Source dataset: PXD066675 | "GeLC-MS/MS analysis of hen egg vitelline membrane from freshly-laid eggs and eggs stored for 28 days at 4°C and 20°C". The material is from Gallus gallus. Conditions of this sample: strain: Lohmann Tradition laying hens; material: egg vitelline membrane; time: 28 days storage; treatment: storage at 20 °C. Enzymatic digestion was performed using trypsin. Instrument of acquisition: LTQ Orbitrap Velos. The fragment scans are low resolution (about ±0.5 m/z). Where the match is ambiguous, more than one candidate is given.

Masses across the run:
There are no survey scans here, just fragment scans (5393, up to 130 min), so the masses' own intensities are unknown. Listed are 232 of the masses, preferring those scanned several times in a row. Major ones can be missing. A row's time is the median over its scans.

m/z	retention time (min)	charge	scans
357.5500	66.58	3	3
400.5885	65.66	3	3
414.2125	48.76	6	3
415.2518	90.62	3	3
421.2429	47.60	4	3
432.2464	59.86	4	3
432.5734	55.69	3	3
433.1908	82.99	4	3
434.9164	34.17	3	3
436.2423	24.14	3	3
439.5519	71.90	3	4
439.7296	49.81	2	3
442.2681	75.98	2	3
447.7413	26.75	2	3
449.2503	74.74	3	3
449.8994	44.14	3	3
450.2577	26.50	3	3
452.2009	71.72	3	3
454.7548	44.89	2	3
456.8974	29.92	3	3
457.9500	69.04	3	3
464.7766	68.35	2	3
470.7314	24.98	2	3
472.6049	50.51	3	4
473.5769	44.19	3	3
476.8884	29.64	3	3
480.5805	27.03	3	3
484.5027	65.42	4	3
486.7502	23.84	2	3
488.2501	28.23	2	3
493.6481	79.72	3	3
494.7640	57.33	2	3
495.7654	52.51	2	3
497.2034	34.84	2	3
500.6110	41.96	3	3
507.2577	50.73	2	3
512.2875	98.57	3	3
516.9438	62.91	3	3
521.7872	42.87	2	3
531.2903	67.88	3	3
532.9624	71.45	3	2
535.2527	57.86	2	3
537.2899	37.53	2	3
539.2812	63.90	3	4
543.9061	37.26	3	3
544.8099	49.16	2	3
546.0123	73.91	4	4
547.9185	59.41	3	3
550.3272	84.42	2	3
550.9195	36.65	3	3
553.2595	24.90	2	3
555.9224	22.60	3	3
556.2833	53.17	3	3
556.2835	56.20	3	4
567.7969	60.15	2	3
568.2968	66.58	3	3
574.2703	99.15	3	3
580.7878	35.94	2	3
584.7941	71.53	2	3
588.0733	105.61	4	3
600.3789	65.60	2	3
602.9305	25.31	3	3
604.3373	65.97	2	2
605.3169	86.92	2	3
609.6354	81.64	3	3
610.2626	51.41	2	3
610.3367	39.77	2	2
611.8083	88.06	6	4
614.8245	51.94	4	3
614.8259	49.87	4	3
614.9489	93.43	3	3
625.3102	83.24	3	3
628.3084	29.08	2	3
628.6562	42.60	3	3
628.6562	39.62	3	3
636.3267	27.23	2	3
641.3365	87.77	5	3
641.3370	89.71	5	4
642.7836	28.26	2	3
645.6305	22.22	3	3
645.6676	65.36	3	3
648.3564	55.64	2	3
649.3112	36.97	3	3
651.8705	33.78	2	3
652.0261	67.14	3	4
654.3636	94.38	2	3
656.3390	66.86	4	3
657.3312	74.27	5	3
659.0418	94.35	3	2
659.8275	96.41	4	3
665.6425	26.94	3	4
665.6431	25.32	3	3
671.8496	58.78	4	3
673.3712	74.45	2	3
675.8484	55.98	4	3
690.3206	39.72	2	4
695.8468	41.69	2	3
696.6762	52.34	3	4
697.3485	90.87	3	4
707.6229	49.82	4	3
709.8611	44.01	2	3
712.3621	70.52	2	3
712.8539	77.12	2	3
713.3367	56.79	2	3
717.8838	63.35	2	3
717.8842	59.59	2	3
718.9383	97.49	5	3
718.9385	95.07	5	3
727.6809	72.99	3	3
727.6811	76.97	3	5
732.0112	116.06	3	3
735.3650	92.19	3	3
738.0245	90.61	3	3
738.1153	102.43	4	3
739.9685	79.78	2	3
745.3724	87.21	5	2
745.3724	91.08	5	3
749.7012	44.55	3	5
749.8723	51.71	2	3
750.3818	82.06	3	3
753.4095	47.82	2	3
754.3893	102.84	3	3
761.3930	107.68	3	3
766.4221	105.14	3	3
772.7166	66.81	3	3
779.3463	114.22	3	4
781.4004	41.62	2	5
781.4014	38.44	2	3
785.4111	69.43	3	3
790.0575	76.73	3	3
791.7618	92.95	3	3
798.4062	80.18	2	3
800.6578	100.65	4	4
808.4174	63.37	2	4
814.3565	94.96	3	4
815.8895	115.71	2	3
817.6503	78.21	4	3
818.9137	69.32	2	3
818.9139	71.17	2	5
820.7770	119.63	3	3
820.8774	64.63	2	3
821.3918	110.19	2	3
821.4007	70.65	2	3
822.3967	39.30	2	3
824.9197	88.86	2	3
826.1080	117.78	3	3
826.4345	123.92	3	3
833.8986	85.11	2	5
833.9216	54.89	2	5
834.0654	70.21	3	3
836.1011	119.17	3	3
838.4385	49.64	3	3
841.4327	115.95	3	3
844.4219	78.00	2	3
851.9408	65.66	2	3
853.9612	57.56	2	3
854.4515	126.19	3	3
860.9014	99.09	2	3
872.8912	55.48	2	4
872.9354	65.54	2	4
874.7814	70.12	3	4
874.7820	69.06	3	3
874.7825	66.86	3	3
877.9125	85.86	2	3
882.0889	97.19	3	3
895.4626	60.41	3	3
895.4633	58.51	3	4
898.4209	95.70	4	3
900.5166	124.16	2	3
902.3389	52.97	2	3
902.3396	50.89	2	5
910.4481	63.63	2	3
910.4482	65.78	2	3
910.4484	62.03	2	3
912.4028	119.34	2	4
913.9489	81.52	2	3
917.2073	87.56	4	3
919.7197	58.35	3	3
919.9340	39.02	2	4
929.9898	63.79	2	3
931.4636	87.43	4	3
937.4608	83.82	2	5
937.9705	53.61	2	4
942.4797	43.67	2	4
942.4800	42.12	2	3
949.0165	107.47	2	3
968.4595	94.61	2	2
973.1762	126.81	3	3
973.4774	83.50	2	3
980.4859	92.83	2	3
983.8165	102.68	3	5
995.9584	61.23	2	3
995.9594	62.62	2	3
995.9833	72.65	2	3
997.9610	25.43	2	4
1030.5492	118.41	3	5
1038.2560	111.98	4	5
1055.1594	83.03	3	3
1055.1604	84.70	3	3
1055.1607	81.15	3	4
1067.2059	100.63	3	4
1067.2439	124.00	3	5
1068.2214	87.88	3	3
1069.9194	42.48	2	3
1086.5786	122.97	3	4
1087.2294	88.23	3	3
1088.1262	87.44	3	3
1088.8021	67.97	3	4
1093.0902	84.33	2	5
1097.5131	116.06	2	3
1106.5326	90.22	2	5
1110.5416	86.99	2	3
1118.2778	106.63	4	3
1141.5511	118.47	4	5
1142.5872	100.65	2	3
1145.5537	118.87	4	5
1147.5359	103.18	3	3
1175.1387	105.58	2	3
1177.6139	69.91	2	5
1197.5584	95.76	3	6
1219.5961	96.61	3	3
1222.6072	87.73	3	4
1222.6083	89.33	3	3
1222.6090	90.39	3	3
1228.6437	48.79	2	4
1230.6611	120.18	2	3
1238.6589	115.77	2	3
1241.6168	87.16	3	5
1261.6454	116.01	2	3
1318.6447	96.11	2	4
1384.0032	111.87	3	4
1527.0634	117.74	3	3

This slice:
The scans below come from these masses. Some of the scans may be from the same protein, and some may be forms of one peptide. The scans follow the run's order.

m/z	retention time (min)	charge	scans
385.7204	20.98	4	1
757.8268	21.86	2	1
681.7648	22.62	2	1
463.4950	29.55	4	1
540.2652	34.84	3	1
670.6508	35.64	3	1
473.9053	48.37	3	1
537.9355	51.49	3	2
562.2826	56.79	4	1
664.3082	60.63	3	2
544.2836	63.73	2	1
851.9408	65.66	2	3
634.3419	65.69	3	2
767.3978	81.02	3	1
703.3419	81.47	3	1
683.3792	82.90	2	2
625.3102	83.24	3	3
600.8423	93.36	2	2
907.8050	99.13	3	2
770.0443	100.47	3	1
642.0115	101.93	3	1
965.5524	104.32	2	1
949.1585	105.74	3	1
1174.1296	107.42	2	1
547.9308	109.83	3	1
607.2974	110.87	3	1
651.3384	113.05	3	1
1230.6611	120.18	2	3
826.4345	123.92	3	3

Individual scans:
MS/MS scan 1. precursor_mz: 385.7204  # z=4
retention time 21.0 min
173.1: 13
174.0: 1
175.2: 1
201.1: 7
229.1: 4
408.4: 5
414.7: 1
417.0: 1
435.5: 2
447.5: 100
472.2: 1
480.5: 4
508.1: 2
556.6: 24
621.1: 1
Rank 1: TVVEPADRNAAIKR
Est. probability: 99%
From: Vitellogenin-2 (VTG2, P02845)
Explained peaks: 173.1 is a2 | 201.1 is b2 | 447.5 is y12+++ | 480.5 is y13+++ | 508.1 is y9++ | 556.6 is y10++

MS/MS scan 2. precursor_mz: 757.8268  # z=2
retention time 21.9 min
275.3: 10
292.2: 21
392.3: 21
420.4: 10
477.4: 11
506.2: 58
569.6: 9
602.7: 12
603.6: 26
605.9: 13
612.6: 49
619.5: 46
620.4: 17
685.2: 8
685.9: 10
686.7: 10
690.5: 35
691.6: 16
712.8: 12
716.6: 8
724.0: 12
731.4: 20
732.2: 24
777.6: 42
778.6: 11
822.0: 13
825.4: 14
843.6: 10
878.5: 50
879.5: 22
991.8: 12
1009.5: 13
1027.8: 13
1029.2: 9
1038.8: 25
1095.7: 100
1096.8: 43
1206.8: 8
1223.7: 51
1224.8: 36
Rank 1: YQQGC(cam)TSALNC(cam)GR
Est. probability: 99%
From: HEP21 secreted LY6/PLAUR domain containing, MHCB region (HEP21, E6N1V2)
Explained peaks: 275.3 is b2-NH3 | 292.2 is b2 | 392.3 is y3 or a3 | 420.4 is b3 | 477.4 is b4 | 506.2 is y4 | 612.6 is y11++ | 619.5 is y5 | 690.5 is y6 | 691.6 is y6 isotope | 777.6 is y7 | 778.6 is y7 isotope | 825.4 is b7 | 878.5 is y8 | 1009.5 is b9 | 1038.8 is y9 | 1095.7 is y10 | 1096.8 is y10 isotope | 1223.7 is y11 | 1224.8 is y11 isotope

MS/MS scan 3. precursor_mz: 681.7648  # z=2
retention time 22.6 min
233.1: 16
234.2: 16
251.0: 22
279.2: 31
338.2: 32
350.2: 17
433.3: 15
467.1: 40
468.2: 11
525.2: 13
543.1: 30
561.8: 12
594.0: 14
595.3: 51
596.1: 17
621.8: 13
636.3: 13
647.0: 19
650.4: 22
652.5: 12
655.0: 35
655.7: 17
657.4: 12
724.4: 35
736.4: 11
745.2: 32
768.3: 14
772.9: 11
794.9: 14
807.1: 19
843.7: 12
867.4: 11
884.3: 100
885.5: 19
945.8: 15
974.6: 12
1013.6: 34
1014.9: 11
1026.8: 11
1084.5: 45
Rank 1: YDAEC(cam)EQEYR
Est. probability: 99%
From: Vitellogenin-2 (VTG2, P02845)
Explained peaks: 251.0 is a2 | 279.2 is b2 | 338.2 is y2 | 350.2 is b3 | 467.1 is y3 | 468.2 is y3 isotope | 595.3 is y4 | 724.4 is y5 | 768.3 is b6 | 884.3 is y6 | 885.5 is y6 isotope | 1013.6 is y7 | 1084.5 is y8

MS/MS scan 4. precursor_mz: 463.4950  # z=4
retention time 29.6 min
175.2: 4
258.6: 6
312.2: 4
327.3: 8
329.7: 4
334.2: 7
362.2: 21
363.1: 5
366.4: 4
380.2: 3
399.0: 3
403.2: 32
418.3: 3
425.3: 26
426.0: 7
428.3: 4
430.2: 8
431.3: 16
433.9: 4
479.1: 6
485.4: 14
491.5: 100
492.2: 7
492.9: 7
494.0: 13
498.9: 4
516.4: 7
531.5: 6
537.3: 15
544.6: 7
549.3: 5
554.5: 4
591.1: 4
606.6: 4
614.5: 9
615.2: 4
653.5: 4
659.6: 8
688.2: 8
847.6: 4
Rank 1: ELHPFLQHPVHGFHR
Est. probability: 99%
From: Clusterin (CLU, A0A8V0Y0J2)
Explained peaks: 175.2 is y1 | 312.2 is y2 | 327.3 is y5++ | 362.2 is b3-H2O | 363.1 is b3-H2O isotope | 380.2 is b3 | 425.3 is y7++ | 491.5 is y12+++ | 494.0 is y8++ | 516.4 is y4 | 537.3 is y13+++ | 614.5 is y10++ | 659.6 is b11-H2O++

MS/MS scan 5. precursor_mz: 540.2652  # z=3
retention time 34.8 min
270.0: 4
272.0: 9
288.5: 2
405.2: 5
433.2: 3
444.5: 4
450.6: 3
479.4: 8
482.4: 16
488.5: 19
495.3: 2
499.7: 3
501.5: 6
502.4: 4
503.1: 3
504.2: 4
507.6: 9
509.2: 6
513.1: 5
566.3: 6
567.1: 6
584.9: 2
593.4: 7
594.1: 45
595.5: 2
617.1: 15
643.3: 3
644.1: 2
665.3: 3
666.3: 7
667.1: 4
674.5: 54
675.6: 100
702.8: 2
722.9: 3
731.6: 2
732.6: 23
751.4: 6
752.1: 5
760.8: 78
Rank 1: VGLYTQC(cam)M(ox)GPAHLR
Est. probability: 98%
From: Slit homolog 2 protein (SLIT2, A0A8V0Y6V4)
Explained peaks: 433.2 is b4 | 479.4 is y8++ | 488.5 is y12+++ | 507.6 is y13+++ | 593.4 is y5 | 594.1 is y10++ | 675.6 is y11++ | 760.8 is y13++

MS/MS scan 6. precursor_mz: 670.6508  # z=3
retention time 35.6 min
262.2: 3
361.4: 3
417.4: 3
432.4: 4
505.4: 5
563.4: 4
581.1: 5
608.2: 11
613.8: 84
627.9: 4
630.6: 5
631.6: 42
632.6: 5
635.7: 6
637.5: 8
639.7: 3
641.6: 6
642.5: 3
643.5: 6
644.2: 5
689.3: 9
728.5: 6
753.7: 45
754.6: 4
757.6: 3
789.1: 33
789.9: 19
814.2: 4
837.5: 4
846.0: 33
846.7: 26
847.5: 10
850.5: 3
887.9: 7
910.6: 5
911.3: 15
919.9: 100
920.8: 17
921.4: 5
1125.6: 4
Rank 1: TAFNAEDTREM(ox)PFHVTK
Est. probability: 99%
From: Ovalbumin-related protein X (SERPINB14C) (OVALX, A0A8V0YAS0)
Explained peaks: 505.4 is b5 | 581.1 is y9++ | 613.8 is y15+++ | 631.6 is y10++ or y5 | 689.3 is y11++ | 728.5 is y6 | 753.7 is y12++ | 789.1 is y13++ | 846.0 is y14++ | 850.5 is b8 | 910.6 is y15-H2O++ | 911.3 is y15-NH3++ | 919.9 is y15++

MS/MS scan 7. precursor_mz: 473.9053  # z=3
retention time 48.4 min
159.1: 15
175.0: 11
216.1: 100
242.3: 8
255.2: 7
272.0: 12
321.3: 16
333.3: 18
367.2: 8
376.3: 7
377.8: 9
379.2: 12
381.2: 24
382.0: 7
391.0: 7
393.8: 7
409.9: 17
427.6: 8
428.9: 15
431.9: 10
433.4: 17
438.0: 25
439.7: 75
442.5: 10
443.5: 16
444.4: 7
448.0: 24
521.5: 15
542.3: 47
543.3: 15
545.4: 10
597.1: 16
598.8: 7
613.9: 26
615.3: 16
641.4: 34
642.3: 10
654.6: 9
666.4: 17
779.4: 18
Rank 1: HNPTN(deam)TIVYFGR
Est. probability: 40%
Competing matches: HN(deam)PTNTIVYFGR - 40%
From: Ovalbumin-related protein X (SERPINB14C) (OVALX, A0A8V0YAS0), if the peptide is right
Explained peaks for the first candidate: 175.0 is y1 or b3++ | 321.3 is a3 or y5++ | 377.8 is y6++ | 379.2 is y3 | 381.2 is b7-H2O++ | 439.7 is b8++ | 521.5 is b9++ | 542.3 is y4 | 543.3 is y4 isotope | 641.4 is y5 | 642.3 is y5 isotope | 666.4 is b6 | 779.4 is b7

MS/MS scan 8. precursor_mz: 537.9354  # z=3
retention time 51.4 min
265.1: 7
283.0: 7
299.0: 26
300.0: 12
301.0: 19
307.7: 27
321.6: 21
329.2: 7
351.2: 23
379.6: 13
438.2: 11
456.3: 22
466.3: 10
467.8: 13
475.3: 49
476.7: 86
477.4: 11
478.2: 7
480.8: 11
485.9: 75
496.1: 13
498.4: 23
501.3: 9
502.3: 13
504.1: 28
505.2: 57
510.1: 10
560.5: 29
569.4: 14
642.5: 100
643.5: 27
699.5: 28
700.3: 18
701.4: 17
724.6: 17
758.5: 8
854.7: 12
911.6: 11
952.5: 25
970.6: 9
Rank 1: VRLC(cam)LPDGPEPC(cam)AK
Est. probability: 90%
From: Uromodulin (UMOD, A0A8V0ZX78)
Explained peaks: 265.1 is b4++ | 351.2 is b3-H2O or y6++ | 379.6 is y7++ | 456.3 is b8++ | 475.3 is y4 | 476.7 is y9-H2O++ | 485.9 is y9++ | 501.3 is a4 | 505.2 is b9++ or y13+++ | 560.5 is b10-H2O++ | 569.4 is b10++ | 642.5 is b5 | 643.5 is b5 isotope | 758.5 is y7 | 854.7 is b7 | 911.6 is b8 | 970.6 is y9

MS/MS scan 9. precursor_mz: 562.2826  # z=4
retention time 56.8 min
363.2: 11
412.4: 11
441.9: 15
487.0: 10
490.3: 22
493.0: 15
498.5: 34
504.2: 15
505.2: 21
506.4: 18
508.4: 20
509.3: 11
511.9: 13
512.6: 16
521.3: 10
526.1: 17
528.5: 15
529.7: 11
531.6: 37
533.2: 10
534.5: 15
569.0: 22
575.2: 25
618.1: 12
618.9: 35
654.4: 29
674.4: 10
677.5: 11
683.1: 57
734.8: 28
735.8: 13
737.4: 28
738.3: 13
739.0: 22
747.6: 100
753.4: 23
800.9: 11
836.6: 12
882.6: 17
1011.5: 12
Rank 1: KFYTGGVEEVNFKTAAEEAR
Est. probability: 99%
From: Ovalbumin-related protein Y (SERPINB14B, P01014)
Explained peaks: 441.9 is b8++ | 504.2 is y4 | 511.9 is y9++ | 531.6 is y14+++ | 569.0 is y10++ | 575.2 is y5 | 654.4 is b6 | 677.5 is b12-H2O++ | 683.1 is y12++ | 747.6 is y13++ or y7 | 753.4 is b7 | 800.9 is b14++ | 836.6 is b15++ | 882.6 is b8 | 1011.5 is b9

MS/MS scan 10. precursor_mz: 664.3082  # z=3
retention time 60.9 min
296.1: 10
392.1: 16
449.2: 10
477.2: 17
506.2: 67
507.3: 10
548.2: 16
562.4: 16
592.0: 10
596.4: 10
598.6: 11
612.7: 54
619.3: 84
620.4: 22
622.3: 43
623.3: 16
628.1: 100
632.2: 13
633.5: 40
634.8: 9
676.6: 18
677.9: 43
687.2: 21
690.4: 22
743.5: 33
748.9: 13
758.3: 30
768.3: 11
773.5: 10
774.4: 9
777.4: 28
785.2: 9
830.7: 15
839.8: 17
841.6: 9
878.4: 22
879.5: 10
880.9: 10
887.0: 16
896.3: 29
Relative to scan 2, this peptide measures about 476.26 Da heavier. Shared peaks include that scan's y4, y5, y6, y7, y8 and y11++. Shifted by that mass: that scan's b2 to 768.3 (b6 here).
Rank 1: VTLYYQQGC(cam)TSALNC(cam)GR
Est. probability: 99%
From: HEP21 secreted LY6/PLAUR domain containing, MHCB region (HEP21, E6N1V2)
Explained peaks: 296.1 is b3-H2O | 392.1 is y3 | 477.2 is b4 | 506.2 is y4 | 507.3 is y4 isotope | 548.2 is y10++ or b9-H2O++ | 612.7 is y11++ | 619.3 is y5 | 620.4 is y5 isotope | 622.3 is b5-H2O | 623.3 is b5-H2O isotope | 676.6 is y12++ | 677.9 is b12-H2O++ | 690.4 is y6 | 743.5 is b13++ | 758.3 is y13++ | 768.3 is b6 | 777.4 is y7 | 878.4 is y8 | 879.5 is y8 isotope | 880.9 is b15++ | 896.3 is b7 or y15++

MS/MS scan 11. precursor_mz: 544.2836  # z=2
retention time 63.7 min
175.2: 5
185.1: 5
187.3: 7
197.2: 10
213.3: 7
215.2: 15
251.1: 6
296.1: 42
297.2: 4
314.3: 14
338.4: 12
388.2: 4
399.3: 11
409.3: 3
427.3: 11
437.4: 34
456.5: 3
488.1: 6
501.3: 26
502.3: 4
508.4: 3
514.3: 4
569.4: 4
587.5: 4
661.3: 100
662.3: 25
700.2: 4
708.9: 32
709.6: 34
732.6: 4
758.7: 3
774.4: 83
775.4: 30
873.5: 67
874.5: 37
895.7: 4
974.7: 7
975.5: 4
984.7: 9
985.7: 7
Rank 1: LTVLC(cam)YYR
Est. probability: 99%
From: Long intergenic non-protein coding RNA 954 (LINC00954, A0A8V0XAA5)
Explained peaks: 175.2 is y1 | 187.3 is a2 | 197.2 is b2-H2O | 215.2 is b2 | 314.3 is b3 | 338.4 is y2 | 399.3 is a4 | 409.3 is b4-H2O | 427.3 is b4 | 437.4 is y6++ | 501.3 is y3 | 502.3 is y3 isotope | 569.4 is b5-H2O | 587.5 is b5 | 661.3 is y4 | 662.3 is y4 isotope | 732.6 is b6-H2O | 774.4 is y5 | 775.4 is y5 isotope | 873.5 is y6 | 874.5 is y6 isotope

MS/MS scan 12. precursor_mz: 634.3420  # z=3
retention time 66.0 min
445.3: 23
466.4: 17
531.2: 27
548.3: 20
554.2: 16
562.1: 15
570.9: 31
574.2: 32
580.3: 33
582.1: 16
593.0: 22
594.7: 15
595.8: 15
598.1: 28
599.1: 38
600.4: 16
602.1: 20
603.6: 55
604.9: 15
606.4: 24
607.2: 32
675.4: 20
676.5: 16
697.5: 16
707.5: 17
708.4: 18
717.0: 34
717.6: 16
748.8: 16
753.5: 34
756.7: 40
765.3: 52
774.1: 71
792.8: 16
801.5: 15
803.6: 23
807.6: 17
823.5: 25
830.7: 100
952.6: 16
Rank 1: QLINSWVEKQTEGQIK
Est. probability: 99%
From: Ovalbumin-related protein X (SERPINB14C) (OVALX, A0A8V0YAS0)
Explained peaks: 445.3 is y4 | 466.4 is y8++ | 531.2 is y9++ | 554.2 is y14+++ | 574.2 is y5 | 580.3 is y10++ | 675.4 is y6 | 717.0 is y12++ | 774.1 is y13++ | 803.6 is y7 | 823.5 is b7-H2O | 830.7 is y14++

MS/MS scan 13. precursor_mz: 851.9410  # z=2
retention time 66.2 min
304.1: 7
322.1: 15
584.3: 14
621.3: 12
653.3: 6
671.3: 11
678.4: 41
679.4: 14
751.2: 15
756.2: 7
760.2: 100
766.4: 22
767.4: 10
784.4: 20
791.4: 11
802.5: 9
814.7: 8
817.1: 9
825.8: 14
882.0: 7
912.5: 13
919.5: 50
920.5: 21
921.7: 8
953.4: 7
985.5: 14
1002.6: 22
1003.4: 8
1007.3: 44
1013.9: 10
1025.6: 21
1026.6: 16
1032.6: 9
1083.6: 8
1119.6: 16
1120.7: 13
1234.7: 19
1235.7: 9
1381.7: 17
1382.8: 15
Rank 1: ALHFDSIAGLGGSTQTK
Est. probability: 99%
From: Ovalbumin-related protein X (SERPINB14C) (OVALX, A0A8V0YAS0)
Explained peaks: 304.1 is b3-H2O | 322.1 is b3 | 584.3 is b5 | 621.3 is y6 | 653.3 is b6-H2O | 671.3 is b6 | 678.4 is y7 | 679.4 is y7 isotope | 760.2 is y15++ | 766.4 is b7-H2O | 767.4 is b7-H2O isotope | 784.4 is b7 | 791.4 is y8 | 912.5 is b9 | 919.5 is y10 | 920.5 is y10 isotope | 1025.6 is b10 | 1026.6 is b10 isotope | 1032.6 is y11 | 1119.6 is y12 | 1120.7 is y12 isotope | 1234.7 is y13 | 1235.7 is y13 isotope | 1381.7 is y14 | 1382.8 is y14 isotope

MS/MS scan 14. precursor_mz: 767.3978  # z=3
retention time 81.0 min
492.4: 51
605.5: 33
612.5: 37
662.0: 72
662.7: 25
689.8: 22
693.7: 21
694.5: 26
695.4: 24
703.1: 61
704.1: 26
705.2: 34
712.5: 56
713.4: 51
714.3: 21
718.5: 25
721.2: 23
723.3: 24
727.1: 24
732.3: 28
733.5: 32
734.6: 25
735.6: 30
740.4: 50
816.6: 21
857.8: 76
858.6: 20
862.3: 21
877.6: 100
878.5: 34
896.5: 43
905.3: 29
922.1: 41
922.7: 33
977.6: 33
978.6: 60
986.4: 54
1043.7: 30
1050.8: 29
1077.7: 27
Rank 1: VTEQESKPVQMM(ox)YKIGLFR
Est. probability: 75%
Competing matches: VTEQESKPVQM(ox)MYKIGLFR - 20%
From: a variant or close relative of Ovalbumin (SERPINB14, P01012)
Explained peaks for the first candidate: 492.4 is y4 | 605.5 is y5 | 703.1 is b12++ | 733.5 is y6 | 857.8 is y14++ | 896.5 is y7 | 905.3 is b15++ | 922.1 is y15++ | 986.4 is y16++ | 1043.7 is y8 | 1050.8 is y17++

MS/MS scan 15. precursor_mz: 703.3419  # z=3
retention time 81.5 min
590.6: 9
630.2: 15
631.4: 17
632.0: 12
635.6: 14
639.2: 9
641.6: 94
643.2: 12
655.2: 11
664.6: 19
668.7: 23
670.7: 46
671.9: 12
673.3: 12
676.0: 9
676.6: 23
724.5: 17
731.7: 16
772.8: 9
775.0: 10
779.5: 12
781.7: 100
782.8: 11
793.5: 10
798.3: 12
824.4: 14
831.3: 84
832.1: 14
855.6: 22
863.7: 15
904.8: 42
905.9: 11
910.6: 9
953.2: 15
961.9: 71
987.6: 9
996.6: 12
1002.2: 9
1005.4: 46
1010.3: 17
Rank 1: VSNM(ox)VNADGLEVSWWKEK
Est. probability: 99%
From: Ig mu chain C region (P01875)
Explained peaks: 631.4 is y10++ | 641.6 is y16+++ | 670.7 is y17+++ | 724.5 is y12++ | 781.7 is y13++ | 831.3 is y14++ | 904.8 is y15++ | 961.9 is y16++ | 1005.4 is y17++

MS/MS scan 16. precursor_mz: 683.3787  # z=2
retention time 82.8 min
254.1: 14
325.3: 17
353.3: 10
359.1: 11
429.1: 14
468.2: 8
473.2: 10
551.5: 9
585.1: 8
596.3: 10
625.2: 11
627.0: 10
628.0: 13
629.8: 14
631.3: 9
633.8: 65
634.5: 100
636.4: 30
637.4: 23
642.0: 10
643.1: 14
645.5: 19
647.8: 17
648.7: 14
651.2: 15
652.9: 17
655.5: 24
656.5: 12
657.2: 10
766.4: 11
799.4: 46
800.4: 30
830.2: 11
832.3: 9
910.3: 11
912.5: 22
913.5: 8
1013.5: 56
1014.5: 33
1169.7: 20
Rank 1: VPGVTLYYQGLR
Est. probability: 99%
From: Vitellogenin-1 (VTG1, P87498)
Explained peaks: 254.1 is b3 | 325.3 is a4 | 353.3 is b4 | 473.2 is y4 | 633.8 is y11++ | 636.4 is y5 | 799.4 is y6 | 800.4 is y6 isotope | 912.5 is y7 | 913.5 is y7 isotope | 1013.5 is y8 | 1014.5 is y8 isotope | 1169.7 is y10

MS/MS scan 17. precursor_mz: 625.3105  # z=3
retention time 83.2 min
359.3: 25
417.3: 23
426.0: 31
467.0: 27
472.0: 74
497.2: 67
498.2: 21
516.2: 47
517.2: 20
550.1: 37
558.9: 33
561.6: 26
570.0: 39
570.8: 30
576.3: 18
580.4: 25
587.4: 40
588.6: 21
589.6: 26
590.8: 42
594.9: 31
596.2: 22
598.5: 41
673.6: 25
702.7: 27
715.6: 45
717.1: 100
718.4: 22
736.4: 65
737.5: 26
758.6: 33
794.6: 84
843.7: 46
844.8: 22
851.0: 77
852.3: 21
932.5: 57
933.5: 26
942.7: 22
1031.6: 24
Rank 1: M(ox)EC(cam)GLEPVVQQDIAIR
Est. probability: 90%
From: Ig mu chain C region (P01875)
Explained peaks: 359.3 is y3 | 417.3 is b7++ | 467.0 is b8++ | 472.0 is y8++ | 516.2 is b9++ | 570.0 is y10++ | 580.4 is b10++ | 587.4 is y5 | 715.6 is y6 | 718.4 is b6-H2O | 736.4 is b6 | 737.5 is b6 isotope | 758.6 is b13++ | 843.7 is y7 | 844.8 is y7 isotope | 932.5 is b8 | 933.5 is b8 isotope | 942.7 is y8 | 1031.6 is b9

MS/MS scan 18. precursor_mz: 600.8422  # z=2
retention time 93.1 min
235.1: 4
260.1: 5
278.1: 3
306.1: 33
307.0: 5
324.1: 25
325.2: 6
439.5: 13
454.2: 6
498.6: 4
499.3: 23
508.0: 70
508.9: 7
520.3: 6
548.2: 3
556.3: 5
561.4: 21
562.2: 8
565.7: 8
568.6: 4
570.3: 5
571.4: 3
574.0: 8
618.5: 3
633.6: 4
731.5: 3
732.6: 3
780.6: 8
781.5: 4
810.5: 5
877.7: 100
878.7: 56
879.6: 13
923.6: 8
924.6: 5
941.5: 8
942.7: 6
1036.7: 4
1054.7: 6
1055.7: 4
Rank 1: ADHPFLFLIK
Est. probability: 99%
From: Ovalbumin-related protein X (SERPINB14C) (OVALX, A0A8V0YAS0)
Explained peaks: 260.1 is y2 | 306.1 is b3-H2O | 324.1 is b3 | 439.5 is y7++ | 508.0 is y8++ | 520.3 is y4 | 633.6 is y5 | 780.6 is y6 | 781.5 is y6 isotope | 810.5 is b7-H2O | 877.7 is y7 | 878.7 is y7 isotope | 923.6 is b8-H2O | 924.6 is b8-H2O isotope | 941.5 is b8 | 1036.7 is b9-H2O | 1054.7 is b9 | 1055.7 is b9 isotope

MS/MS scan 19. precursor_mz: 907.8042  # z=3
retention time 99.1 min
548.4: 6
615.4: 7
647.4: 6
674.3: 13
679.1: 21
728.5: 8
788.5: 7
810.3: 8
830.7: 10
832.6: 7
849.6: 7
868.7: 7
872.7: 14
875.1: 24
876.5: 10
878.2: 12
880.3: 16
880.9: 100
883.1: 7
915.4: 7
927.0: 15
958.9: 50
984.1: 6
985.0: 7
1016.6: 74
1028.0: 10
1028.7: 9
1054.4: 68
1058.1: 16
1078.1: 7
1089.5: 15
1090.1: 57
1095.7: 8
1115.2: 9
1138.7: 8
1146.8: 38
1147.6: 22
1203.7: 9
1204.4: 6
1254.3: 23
Rank 1: QSTLNFDSPLYVGGM(ox)PVKNNIAALR
Est. probability: 90%
From: Slit homolog 2 protein (SLIT2, A0A8V0Y6V4)
Explained peaks: 548.4 is y10++ | 674.3 is b6-NH3 or b12-H2O++ | 679.1 is y13++ | 728.5 is y14++ | 788.5 is b7-H2O | 810.3 is y15++ | 915.4 is y17++ | 958.9 is y18++ | 1089.5 is y20++ | 1095.7 is y10 | 1146.8 is y21++ or b21++

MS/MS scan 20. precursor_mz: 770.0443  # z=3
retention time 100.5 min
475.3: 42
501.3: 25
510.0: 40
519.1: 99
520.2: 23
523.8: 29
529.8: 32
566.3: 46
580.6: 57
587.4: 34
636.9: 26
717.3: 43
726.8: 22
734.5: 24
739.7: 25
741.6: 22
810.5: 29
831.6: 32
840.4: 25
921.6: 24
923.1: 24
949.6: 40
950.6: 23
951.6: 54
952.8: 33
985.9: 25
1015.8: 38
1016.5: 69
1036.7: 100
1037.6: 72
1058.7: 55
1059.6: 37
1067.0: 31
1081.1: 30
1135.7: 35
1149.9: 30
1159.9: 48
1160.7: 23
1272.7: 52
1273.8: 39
Rank 1: LYAEERYPILPEYLQC(cam)VK and an aluminium ion in place of three protons (+23.958 Da), position not fixed by the fragments
Est. probability: 90%
From: Ovalbumin (SERPINB14, P01012)
Explained peaks: 475.3 is b7++ | 501.3 is b4 | 519.1 is y8++ | 523.8 is b8++ | 580.6 is b9++ | 636.9 is b10++ | 810.5 is y6 | 831.6 is b13++ | 840.4 is y13++ | 921.6 is y7-H2O or a7 | 949.6 is b7 | 950.6 is b7 isotope | 1016.5 is y16++ | 1036.7 is y8 | 1037.6 is y8 isotope | 1272.7 is b10 | 1273.8 is b10 isotope

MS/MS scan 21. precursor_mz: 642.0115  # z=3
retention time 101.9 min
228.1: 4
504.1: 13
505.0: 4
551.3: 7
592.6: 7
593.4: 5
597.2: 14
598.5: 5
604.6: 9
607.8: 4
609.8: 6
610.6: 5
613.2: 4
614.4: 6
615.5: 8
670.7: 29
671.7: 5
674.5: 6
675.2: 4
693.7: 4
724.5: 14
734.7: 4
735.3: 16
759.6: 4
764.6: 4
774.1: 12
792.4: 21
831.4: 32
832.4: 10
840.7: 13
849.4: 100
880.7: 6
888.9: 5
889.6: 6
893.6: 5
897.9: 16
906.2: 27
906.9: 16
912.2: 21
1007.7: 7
Rank 1: LNNNEFSVLEATGIFKK
Est. probability: 99%
From: Slit homolog 2 protein (SLIT2, A0A8V0Y6V4)
Explained peaks: 228.1 is b2 | 504.1 is y9++ | 592.6 is y5 | 597.2 is y11++ | 604.6 is y16+++ | 670.7 is y12++ | 735.3 is y13++ | 764.6 is y7 | 849.4 is y15++ | 889.6 is b16++ | 893.6 is y8 | 906.2 is y16++

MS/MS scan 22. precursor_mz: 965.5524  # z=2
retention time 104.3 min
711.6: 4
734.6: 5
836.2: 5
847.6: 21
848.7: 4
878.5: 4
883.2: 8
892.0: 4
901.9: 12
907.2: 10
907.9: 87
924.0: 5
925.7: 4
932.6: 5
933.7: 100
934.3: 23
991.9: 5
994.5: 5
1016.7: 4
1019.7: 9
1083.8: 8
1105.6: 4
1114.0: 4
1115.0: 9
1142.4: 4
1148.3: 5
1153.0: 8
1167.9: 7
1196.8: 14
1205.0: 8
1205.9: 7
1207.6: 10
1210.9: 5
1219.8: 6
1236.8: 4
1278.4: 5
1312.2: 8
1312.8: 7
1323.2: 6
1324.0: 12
Rank 1: YRFPAVLPQM(ox)PLQLIK
Est. probability: 90%
From: Vitellogenin-2 (VTG2, P02845)
Explained peaks: 711.6 is y6 | 734.6 is b6 | 847.6 is b7 | 848.7 is b7 isotope | 1083.8 is y9 | 1196.8 is y10 | 1219.8 is b10

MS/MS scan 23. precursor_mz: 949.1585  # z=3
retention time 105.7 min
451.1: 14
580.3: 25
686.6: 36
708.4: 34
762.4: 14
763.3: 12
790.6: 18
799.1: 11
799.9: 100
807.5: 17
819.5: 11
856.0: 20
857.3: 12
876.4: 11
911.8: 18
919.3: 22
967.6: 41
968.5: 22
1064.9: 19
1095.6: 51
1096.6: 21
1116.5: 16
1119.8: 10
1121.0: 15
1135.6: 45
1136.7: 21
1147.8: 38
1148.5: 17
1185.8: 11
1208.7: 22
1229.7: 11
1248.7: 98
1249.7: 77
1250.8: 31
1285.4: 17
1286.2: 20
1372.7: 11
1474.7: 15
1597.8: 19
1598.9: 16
Rank 1: LYAEERYPILPEYLQC(cam)VKELYR
Est. probability: 99%
From: Ovalbumin (SERPINB14, P01012)
Explained peaks: 580.3 is y4 | 686.6 is y10++ | 708.4 is y5 | 762.4 is b6 | 799.1 is b19+++ or y12++ | 807.5 is y6 | 819.5 is b13++ | 856.0 is y13++ | 857.3 is y20+++ | 876.4 is b14++ | 911.8 is y21+++ | 967.6 is y7 | 968.5 is y7 isotope | 1095.6 is y8 | 1096.6 is y8 isotope | 1121.0 is y17++ | 1135.6 is b9 | 1136.7 is b9 isotope | 1208.7 is y9 | 1248.7 is b10 | 1285.4 is y20++ | 1474.7 is b12 | 1597.8 is y12 | 1598.9 is y12 isotope

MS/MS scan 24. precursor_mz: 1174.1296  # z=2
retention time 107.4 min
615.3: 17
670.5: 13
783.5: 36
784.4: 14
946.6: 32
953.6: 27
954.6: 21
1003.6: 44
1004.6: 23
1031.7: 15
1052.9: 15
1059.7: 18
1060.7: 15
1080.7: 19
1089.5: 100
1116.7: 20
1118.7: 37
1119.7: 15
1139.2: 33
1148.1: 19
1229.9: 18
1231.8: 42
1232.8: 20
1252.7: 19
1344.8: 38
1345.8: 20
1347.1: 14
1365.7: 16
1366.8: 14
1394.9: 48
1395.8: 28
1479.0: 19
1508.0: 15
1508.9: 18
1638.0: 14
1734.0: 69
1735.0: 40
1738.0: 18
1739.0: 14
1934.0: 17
Rank 1: GIPKDVTELYLDGNQFTLVPK
Est. probability: 90%
From: Slit homolog 2 protein (SLIT2, A0A8V0Y6V4)
Explained peaks: 615.3 is b11++ | 946.6 is y8 | 953.6 is b9 | 1003.6 is y9 | 1004.6 is y9 isotope | 1031.7 is y18-H2O++ | 1052.9 is b19++ | 1089.5 is y19++ | 1116.7 is b10 | 1118.7 is y10 | 1119.7 is y10 isotope | 1229.9 is b11 | 1231.8 is y11 | 1232.8 is y11 isotope | 1344.8 is b12 | 1345.8 is b12 isotope | 1394.9 is y12 | 1395.8 is y12 isotope | 1508.0 is y13 | 1738.0 is y15 | 1739.0 is y15 isotope | 1934.0 is y17-H2O

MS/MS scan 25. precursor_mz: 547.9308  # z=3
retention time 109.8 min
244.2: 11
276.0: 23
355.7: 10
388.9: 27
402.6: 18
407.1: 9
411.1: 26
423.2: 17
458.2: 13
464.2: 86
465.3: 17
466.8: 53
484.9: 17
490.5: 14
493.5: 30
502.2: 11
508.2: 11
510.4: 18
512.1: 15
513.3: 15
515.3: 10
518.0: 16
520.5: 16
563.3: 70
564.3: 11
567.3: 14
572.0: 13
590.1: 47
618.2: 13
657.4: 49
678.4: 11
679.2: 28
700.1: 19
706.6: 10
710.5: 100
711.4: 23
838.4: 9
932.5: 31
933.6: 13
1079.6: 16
Rank 1: FSFQM(ox)FQFVGYPK
Est. probability: 99%
From: Uromodulin (UMOD, A0A8V0ZX78)
Explained peaks: 244.2 is y2 | 355.7 is y6++ | 402.6 is b6++ | 464.2 is y4 | 465.3 is y4 isotope | 466.8 is b7++ | 493.5 is y8++ | 510.4 is b4 | 563.3 is y5 | 564.3 is y5 isotope | 590.1 is b9++ | 618.2 is b10++ | 657.4 is b5 | 700.1 is b11++ | 710.5 is y6 | 711.4 is y6 isotope | 838.4 is y7 | 932.5 is b7 | 933.6 is b7 isotope | 1079.6 is b8

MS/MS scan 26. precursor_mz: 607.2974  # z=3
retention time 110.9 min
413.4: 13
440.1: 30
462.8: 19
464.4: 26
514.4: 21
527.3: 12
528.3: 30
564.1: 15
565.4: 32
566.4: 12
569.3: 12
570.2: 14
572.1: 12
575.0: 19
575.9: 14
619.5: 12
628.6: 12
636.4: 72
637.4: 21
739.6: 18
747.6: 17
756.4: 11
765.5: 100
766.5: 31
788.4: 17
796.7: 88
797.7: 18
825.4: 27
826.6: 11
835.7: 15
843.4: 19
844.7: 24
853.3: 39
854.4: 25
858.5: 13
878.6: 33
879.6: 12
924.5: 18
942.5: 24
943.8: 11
Rank 1: LNNNEFSVLEATGIFK with an aluminium ion in place of three protons (+23.958 Da) (unlocalised)
Est. probability: 90%
From: Slit homolog 2 protein (SLIT2, A0A8V0Y6V4)
Explained peaks: 440.1 is y8++ | 462.8 is b8-H2O++ | 464.4 is y4 | 528.3 is b9++ | 565.4 is y5 | 566.4 is y5 isotope | 628.6 is b11++ | 636.4 is y6 | 637.4 is y6 isotope | 756.4 is b6 | 765.5 is y7 | 766.5 is y7 isotope | 796.7 is y14++ | 843.4 is b7 | 878.6 is y8 | 879.6 is y8 isotope | 924.5 is b8-H2O | 942.5 is b8

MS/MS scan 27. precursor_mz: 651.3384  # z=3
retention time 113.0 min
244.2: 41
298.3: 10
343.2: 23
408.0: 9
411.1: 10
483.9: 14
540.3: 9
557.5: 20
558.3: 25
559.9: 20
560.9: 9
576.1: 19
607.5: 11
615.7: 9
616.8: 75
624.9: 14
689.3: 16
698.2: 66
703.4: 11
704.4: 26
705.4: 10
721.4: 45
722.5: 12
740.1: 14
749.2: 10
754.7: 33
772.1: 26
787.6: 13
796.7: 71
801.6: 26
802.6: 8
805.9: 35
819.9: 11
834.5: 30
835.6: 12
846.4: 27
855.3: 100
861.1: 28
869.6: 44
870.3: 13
Against scan 24, this peptide measures about 395.25 Da lighter. Shifted by that mass, divided by the ion's charge: scan 24's b9 to 558.3 (b5 here), b10 to 721.4 (b6 here), b11 to 834.5 (b7 here), b19++ to 855.3 (b15++ here).
Rank 1: DVTELYLDGNQFTLVPK
Est. probability: 99%
From: Slit homolog 2 protein (SLIT2, A0A8V0Y6V4)
Explained peaks: 244.2 is y2 | 298.3 is b3-H2O | 343.2 is y3 | 540.3 is b5-H2O or y5-NH3 | 557.5 is y5 | 558.3 is b5 | 559.9 is y10++ | 607.5 is y11-H2O++ | 616.8 is y11++ | 624.9 is b11++ | 698.2 is y12++ or b12++ | 703.4 is b6-H2O | 704.4 is y6 | 705.4 is y6 isotope | 721.4 is b6 | 722.5 is b6 isotope | 740.1 is b13-H2O++ | 749.2 is b13++ | 754.7 is y13++ | 834.5 is b7 | 835.6 is b7 isotope | 855.3 is b15++ | 869.6 is y15++

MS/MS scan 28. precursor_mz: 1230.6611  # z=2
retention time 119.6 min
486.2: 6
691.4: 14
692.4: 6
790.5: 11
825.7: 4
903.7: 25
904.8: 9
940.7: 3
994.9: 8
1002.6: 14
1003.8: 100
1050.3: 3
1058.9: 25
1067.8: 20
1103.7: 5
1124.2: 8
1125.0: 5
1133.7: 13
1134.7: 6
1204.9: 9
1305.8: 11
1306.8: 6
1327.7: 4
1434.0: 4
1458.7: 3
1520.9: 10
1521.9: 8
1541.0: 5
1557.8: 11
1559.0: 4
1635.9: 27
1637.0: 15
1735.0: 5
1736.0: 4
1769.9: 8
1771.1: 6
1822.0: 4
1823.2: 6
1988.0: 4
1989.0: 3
Rank 1: NVLQPSSVDSQTAMVLVNAIVFK
Est. probability: 99%
From: Ovalbumin (SERPINB14, P01012)
Explained peaks: 691.4 is y6 | 692.4 is y6 isotope | 790.5 is y7 | 825.7 is b8 | 903.7 is y8 | 904.8 is y8 isotope | 940.7 is b9 | 1002.6 is y9 | 1003.8 is y19++ | 1058.9 is y20-H2O++ | 1067.8 is y20++ | 1124.2 is y21++ | 1133.7 is y10 | 1134.7 is y10 isotope | 1204.9 is y11 | 1305.8 is y12 | 1306.8 is y12 isotope | 1327.7 is b13 | 1434.0 is y13 | 1458.7 is b14 | 1520.9 is y14 | 1521.9 is y14 isotope | 1557.8 is b15 | 1559.0 is b15 isotope | 1635.9 is y15 | 1637.0 is y15 isotope | 1735.0 is y16 | 1736.0 is y16 isotope | 1769.9 is b17 | 1771.1 is b17 isotope | 1822.0 is y17 | 1988.0 is y19-H2O

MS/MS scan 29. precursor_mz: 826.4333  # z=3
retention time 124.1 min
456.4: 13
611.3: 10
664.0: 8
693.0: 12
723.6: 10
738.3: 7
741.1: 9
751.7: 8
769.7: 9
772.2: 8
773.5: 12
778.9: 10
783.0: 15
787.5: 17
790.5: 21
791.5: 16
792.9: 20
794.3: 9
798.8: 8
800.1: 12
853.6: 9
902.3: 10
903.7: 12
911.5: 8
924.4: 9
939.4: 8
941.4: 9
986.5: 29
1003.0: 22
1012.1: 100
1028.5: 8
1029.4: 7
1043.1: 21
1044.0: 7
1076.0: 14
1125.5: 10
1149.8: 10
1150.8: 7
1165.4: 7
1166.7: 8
Rank 1: DVLQPSSVDSQTAM(ox)VLVNAIVFK
Est. probability: 40%
Competing matches: NVLQ(deam)PSSVDSQTAM(ox)VLVNAIVFK - 20%; NVLQPSSVDSQ(deam)TAM(ox)VLVNAIVFK - 5%; N(deam)VLQPSSVDSQTAM(ox)VLVNAIVFK - 5%
From: Ovalbumin (SERPINB14, P01012) (or a close relative), if the peptide is right
Explained peaks for the first candidate: 456.4 is b4 | 611.3 is y11++ | 738.3 is b14++ | 773.5 is y7-NH3 | 790.5 is y7 | 903.7 is y8 | 941.4 is b9 | 986.5 is b19++ | 1028.5 is b10 | 1043.1 is b20++ | 1076.0 is y20++ | 1149.8 is y10 | 1150.8 is y10 isotope

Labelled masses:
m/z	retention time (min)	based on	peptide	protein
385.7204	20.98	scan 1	TVVEPADRNAAIKR	VTG2
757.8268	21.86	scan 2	YQQGC(cam)TSALNC(cam)GR	HEP21
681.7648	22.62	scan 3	YDAEC(cam)EQEYR	VTG2
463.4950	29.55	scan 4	ELHPFLQHPVHGFHR	CLU
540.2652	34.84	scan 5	VGLYTQC(cam)M(ox)GPAHLR	SLIT2
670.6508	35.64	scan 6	TAFNAEDTREM(ox)PFHVTK	OVALX
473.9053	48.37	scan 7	HNPTN(deam)TIVYFGR (only a guess)	OVALX, if the peptide is right
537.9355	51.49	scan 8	VRLC(cam)LPDGPEPC(cam)AK	UMOD
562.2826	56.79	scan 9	KFYTGGVEEVNFKTAAEEAR	SERPINB14B
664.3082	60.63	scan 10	VTLYYQQGC(cam)TSALNC(cam)GR	HEP21
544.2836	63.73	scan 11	LTVLC(cam)YYR	Long intergenic non-protein coding RNA 954 (A0A8V0XAA5)
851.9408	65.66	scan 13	ALHFDSIAGLGGSTQTK	OVALX
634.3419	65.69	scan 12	QLINSWVEKQTEGQIK	OVALX
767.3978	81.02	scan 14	VTEQESKPVQMM(ox)YKIGLFR (site uncertain)	a variant or close relative of SERPINB14
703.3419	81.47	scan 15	VSNM(ox)VNADGLEVSWWKEK	Ig mu chain C region (P01875)
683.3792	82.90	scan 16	VPGVTLYYQGLR	VTG1
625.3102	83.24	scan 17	M(ox)EC(cam)GLEPVVQQDIAIR	Ig mu chain C region (P01875)
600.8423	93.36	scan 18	ADHPFLFLIK	OVALX
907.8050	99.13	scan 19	QSTLNFDSPLYVGGM(ox)PVKNNIAALR	SLIT2
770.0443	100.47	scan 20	LYAEERYPILPEYLQC(cam)VK plus an aluminium ion in place of three protons (+23.958 Da), site not determined	SERPINB14
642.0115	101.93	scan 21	LNNNEFSVLEATGIFKK	SLIT2
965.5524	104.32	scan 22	YRFPAVLPQM(ox)PLQLIK	VTG2
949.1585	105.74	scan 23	LYAEERYPILPEYLQC(cam)VKELYR	SERPINB14
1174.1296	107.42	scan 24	GIPKDVTELYLDGNQFTLVPK	SLIT2
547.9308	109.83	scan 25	FSFQM(ox)FQFVGYPK	UMOD
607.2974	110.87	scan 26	LNNNEFSVLEATGIFK plus an aluminium ion in place of three protons (+23.958 Da), site not determined	SLIT2
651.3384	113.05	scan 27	DVTELYLDGNQFTLVPK	SLIT2
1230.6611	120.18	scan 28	NVLQPSSVDSQTAMVLVNAIVFK	SERPINB14
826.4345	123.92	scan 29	DVLQPSSVDSQTAM(ox)VLVNAIVFK (only a guess)	SERPINB14 (or a close relative), if the peptide is right

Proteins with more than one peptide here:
- Scans 1, 3 and 22: 3 peptides of Vitellogenin-2 (VTG2, P02845). These scans cover residues 287-302, 754-767 and 1722-1731 of its 1850 residues.
- Scans 2 and 10: 2 peptides of HEP21 secreted LY6/PLAUR domain containing, MHCB region (HEP21, E6N1V2). These scans cover residues 59-75 of its 107 residues.
- Scans 5, 19, 21, 24, 26 and 27: 6 peptides of Slit homolog 2 protein (SLIT2, A0A8V0Y6V4). These scans cover residues 229-242, 535-551, 746-766 and 1274-1298 of its 1533 residues.
- Scans 6, 12, 13 and 18: 4 peptides of Ovalbumin-related protein X (SERPINB14C) (OVALX, A0A8V0YAS0). These scans cover residues 111-127, 203-218, 246-262 and 422-431 of its 447 residues. Scan 7 may belong here too.
- Scans 8 and 25: 2 peptides of Uromodulin (UMOD, A0A8V0ZX78). These scans cover residues 306-318 and 325-338 of its 419 residues.
- Scans 14, 20, 23 and 28: 4 peptides of Ovalbumin (SERPINB14, P01012) or of its close relatives. Scan 29 may belong here too.
- Scans 15 and 17: 2 peptides of Ig mu chain C region (P01875). These scans cover residues 203-218 and 239-256 of its 446 residues.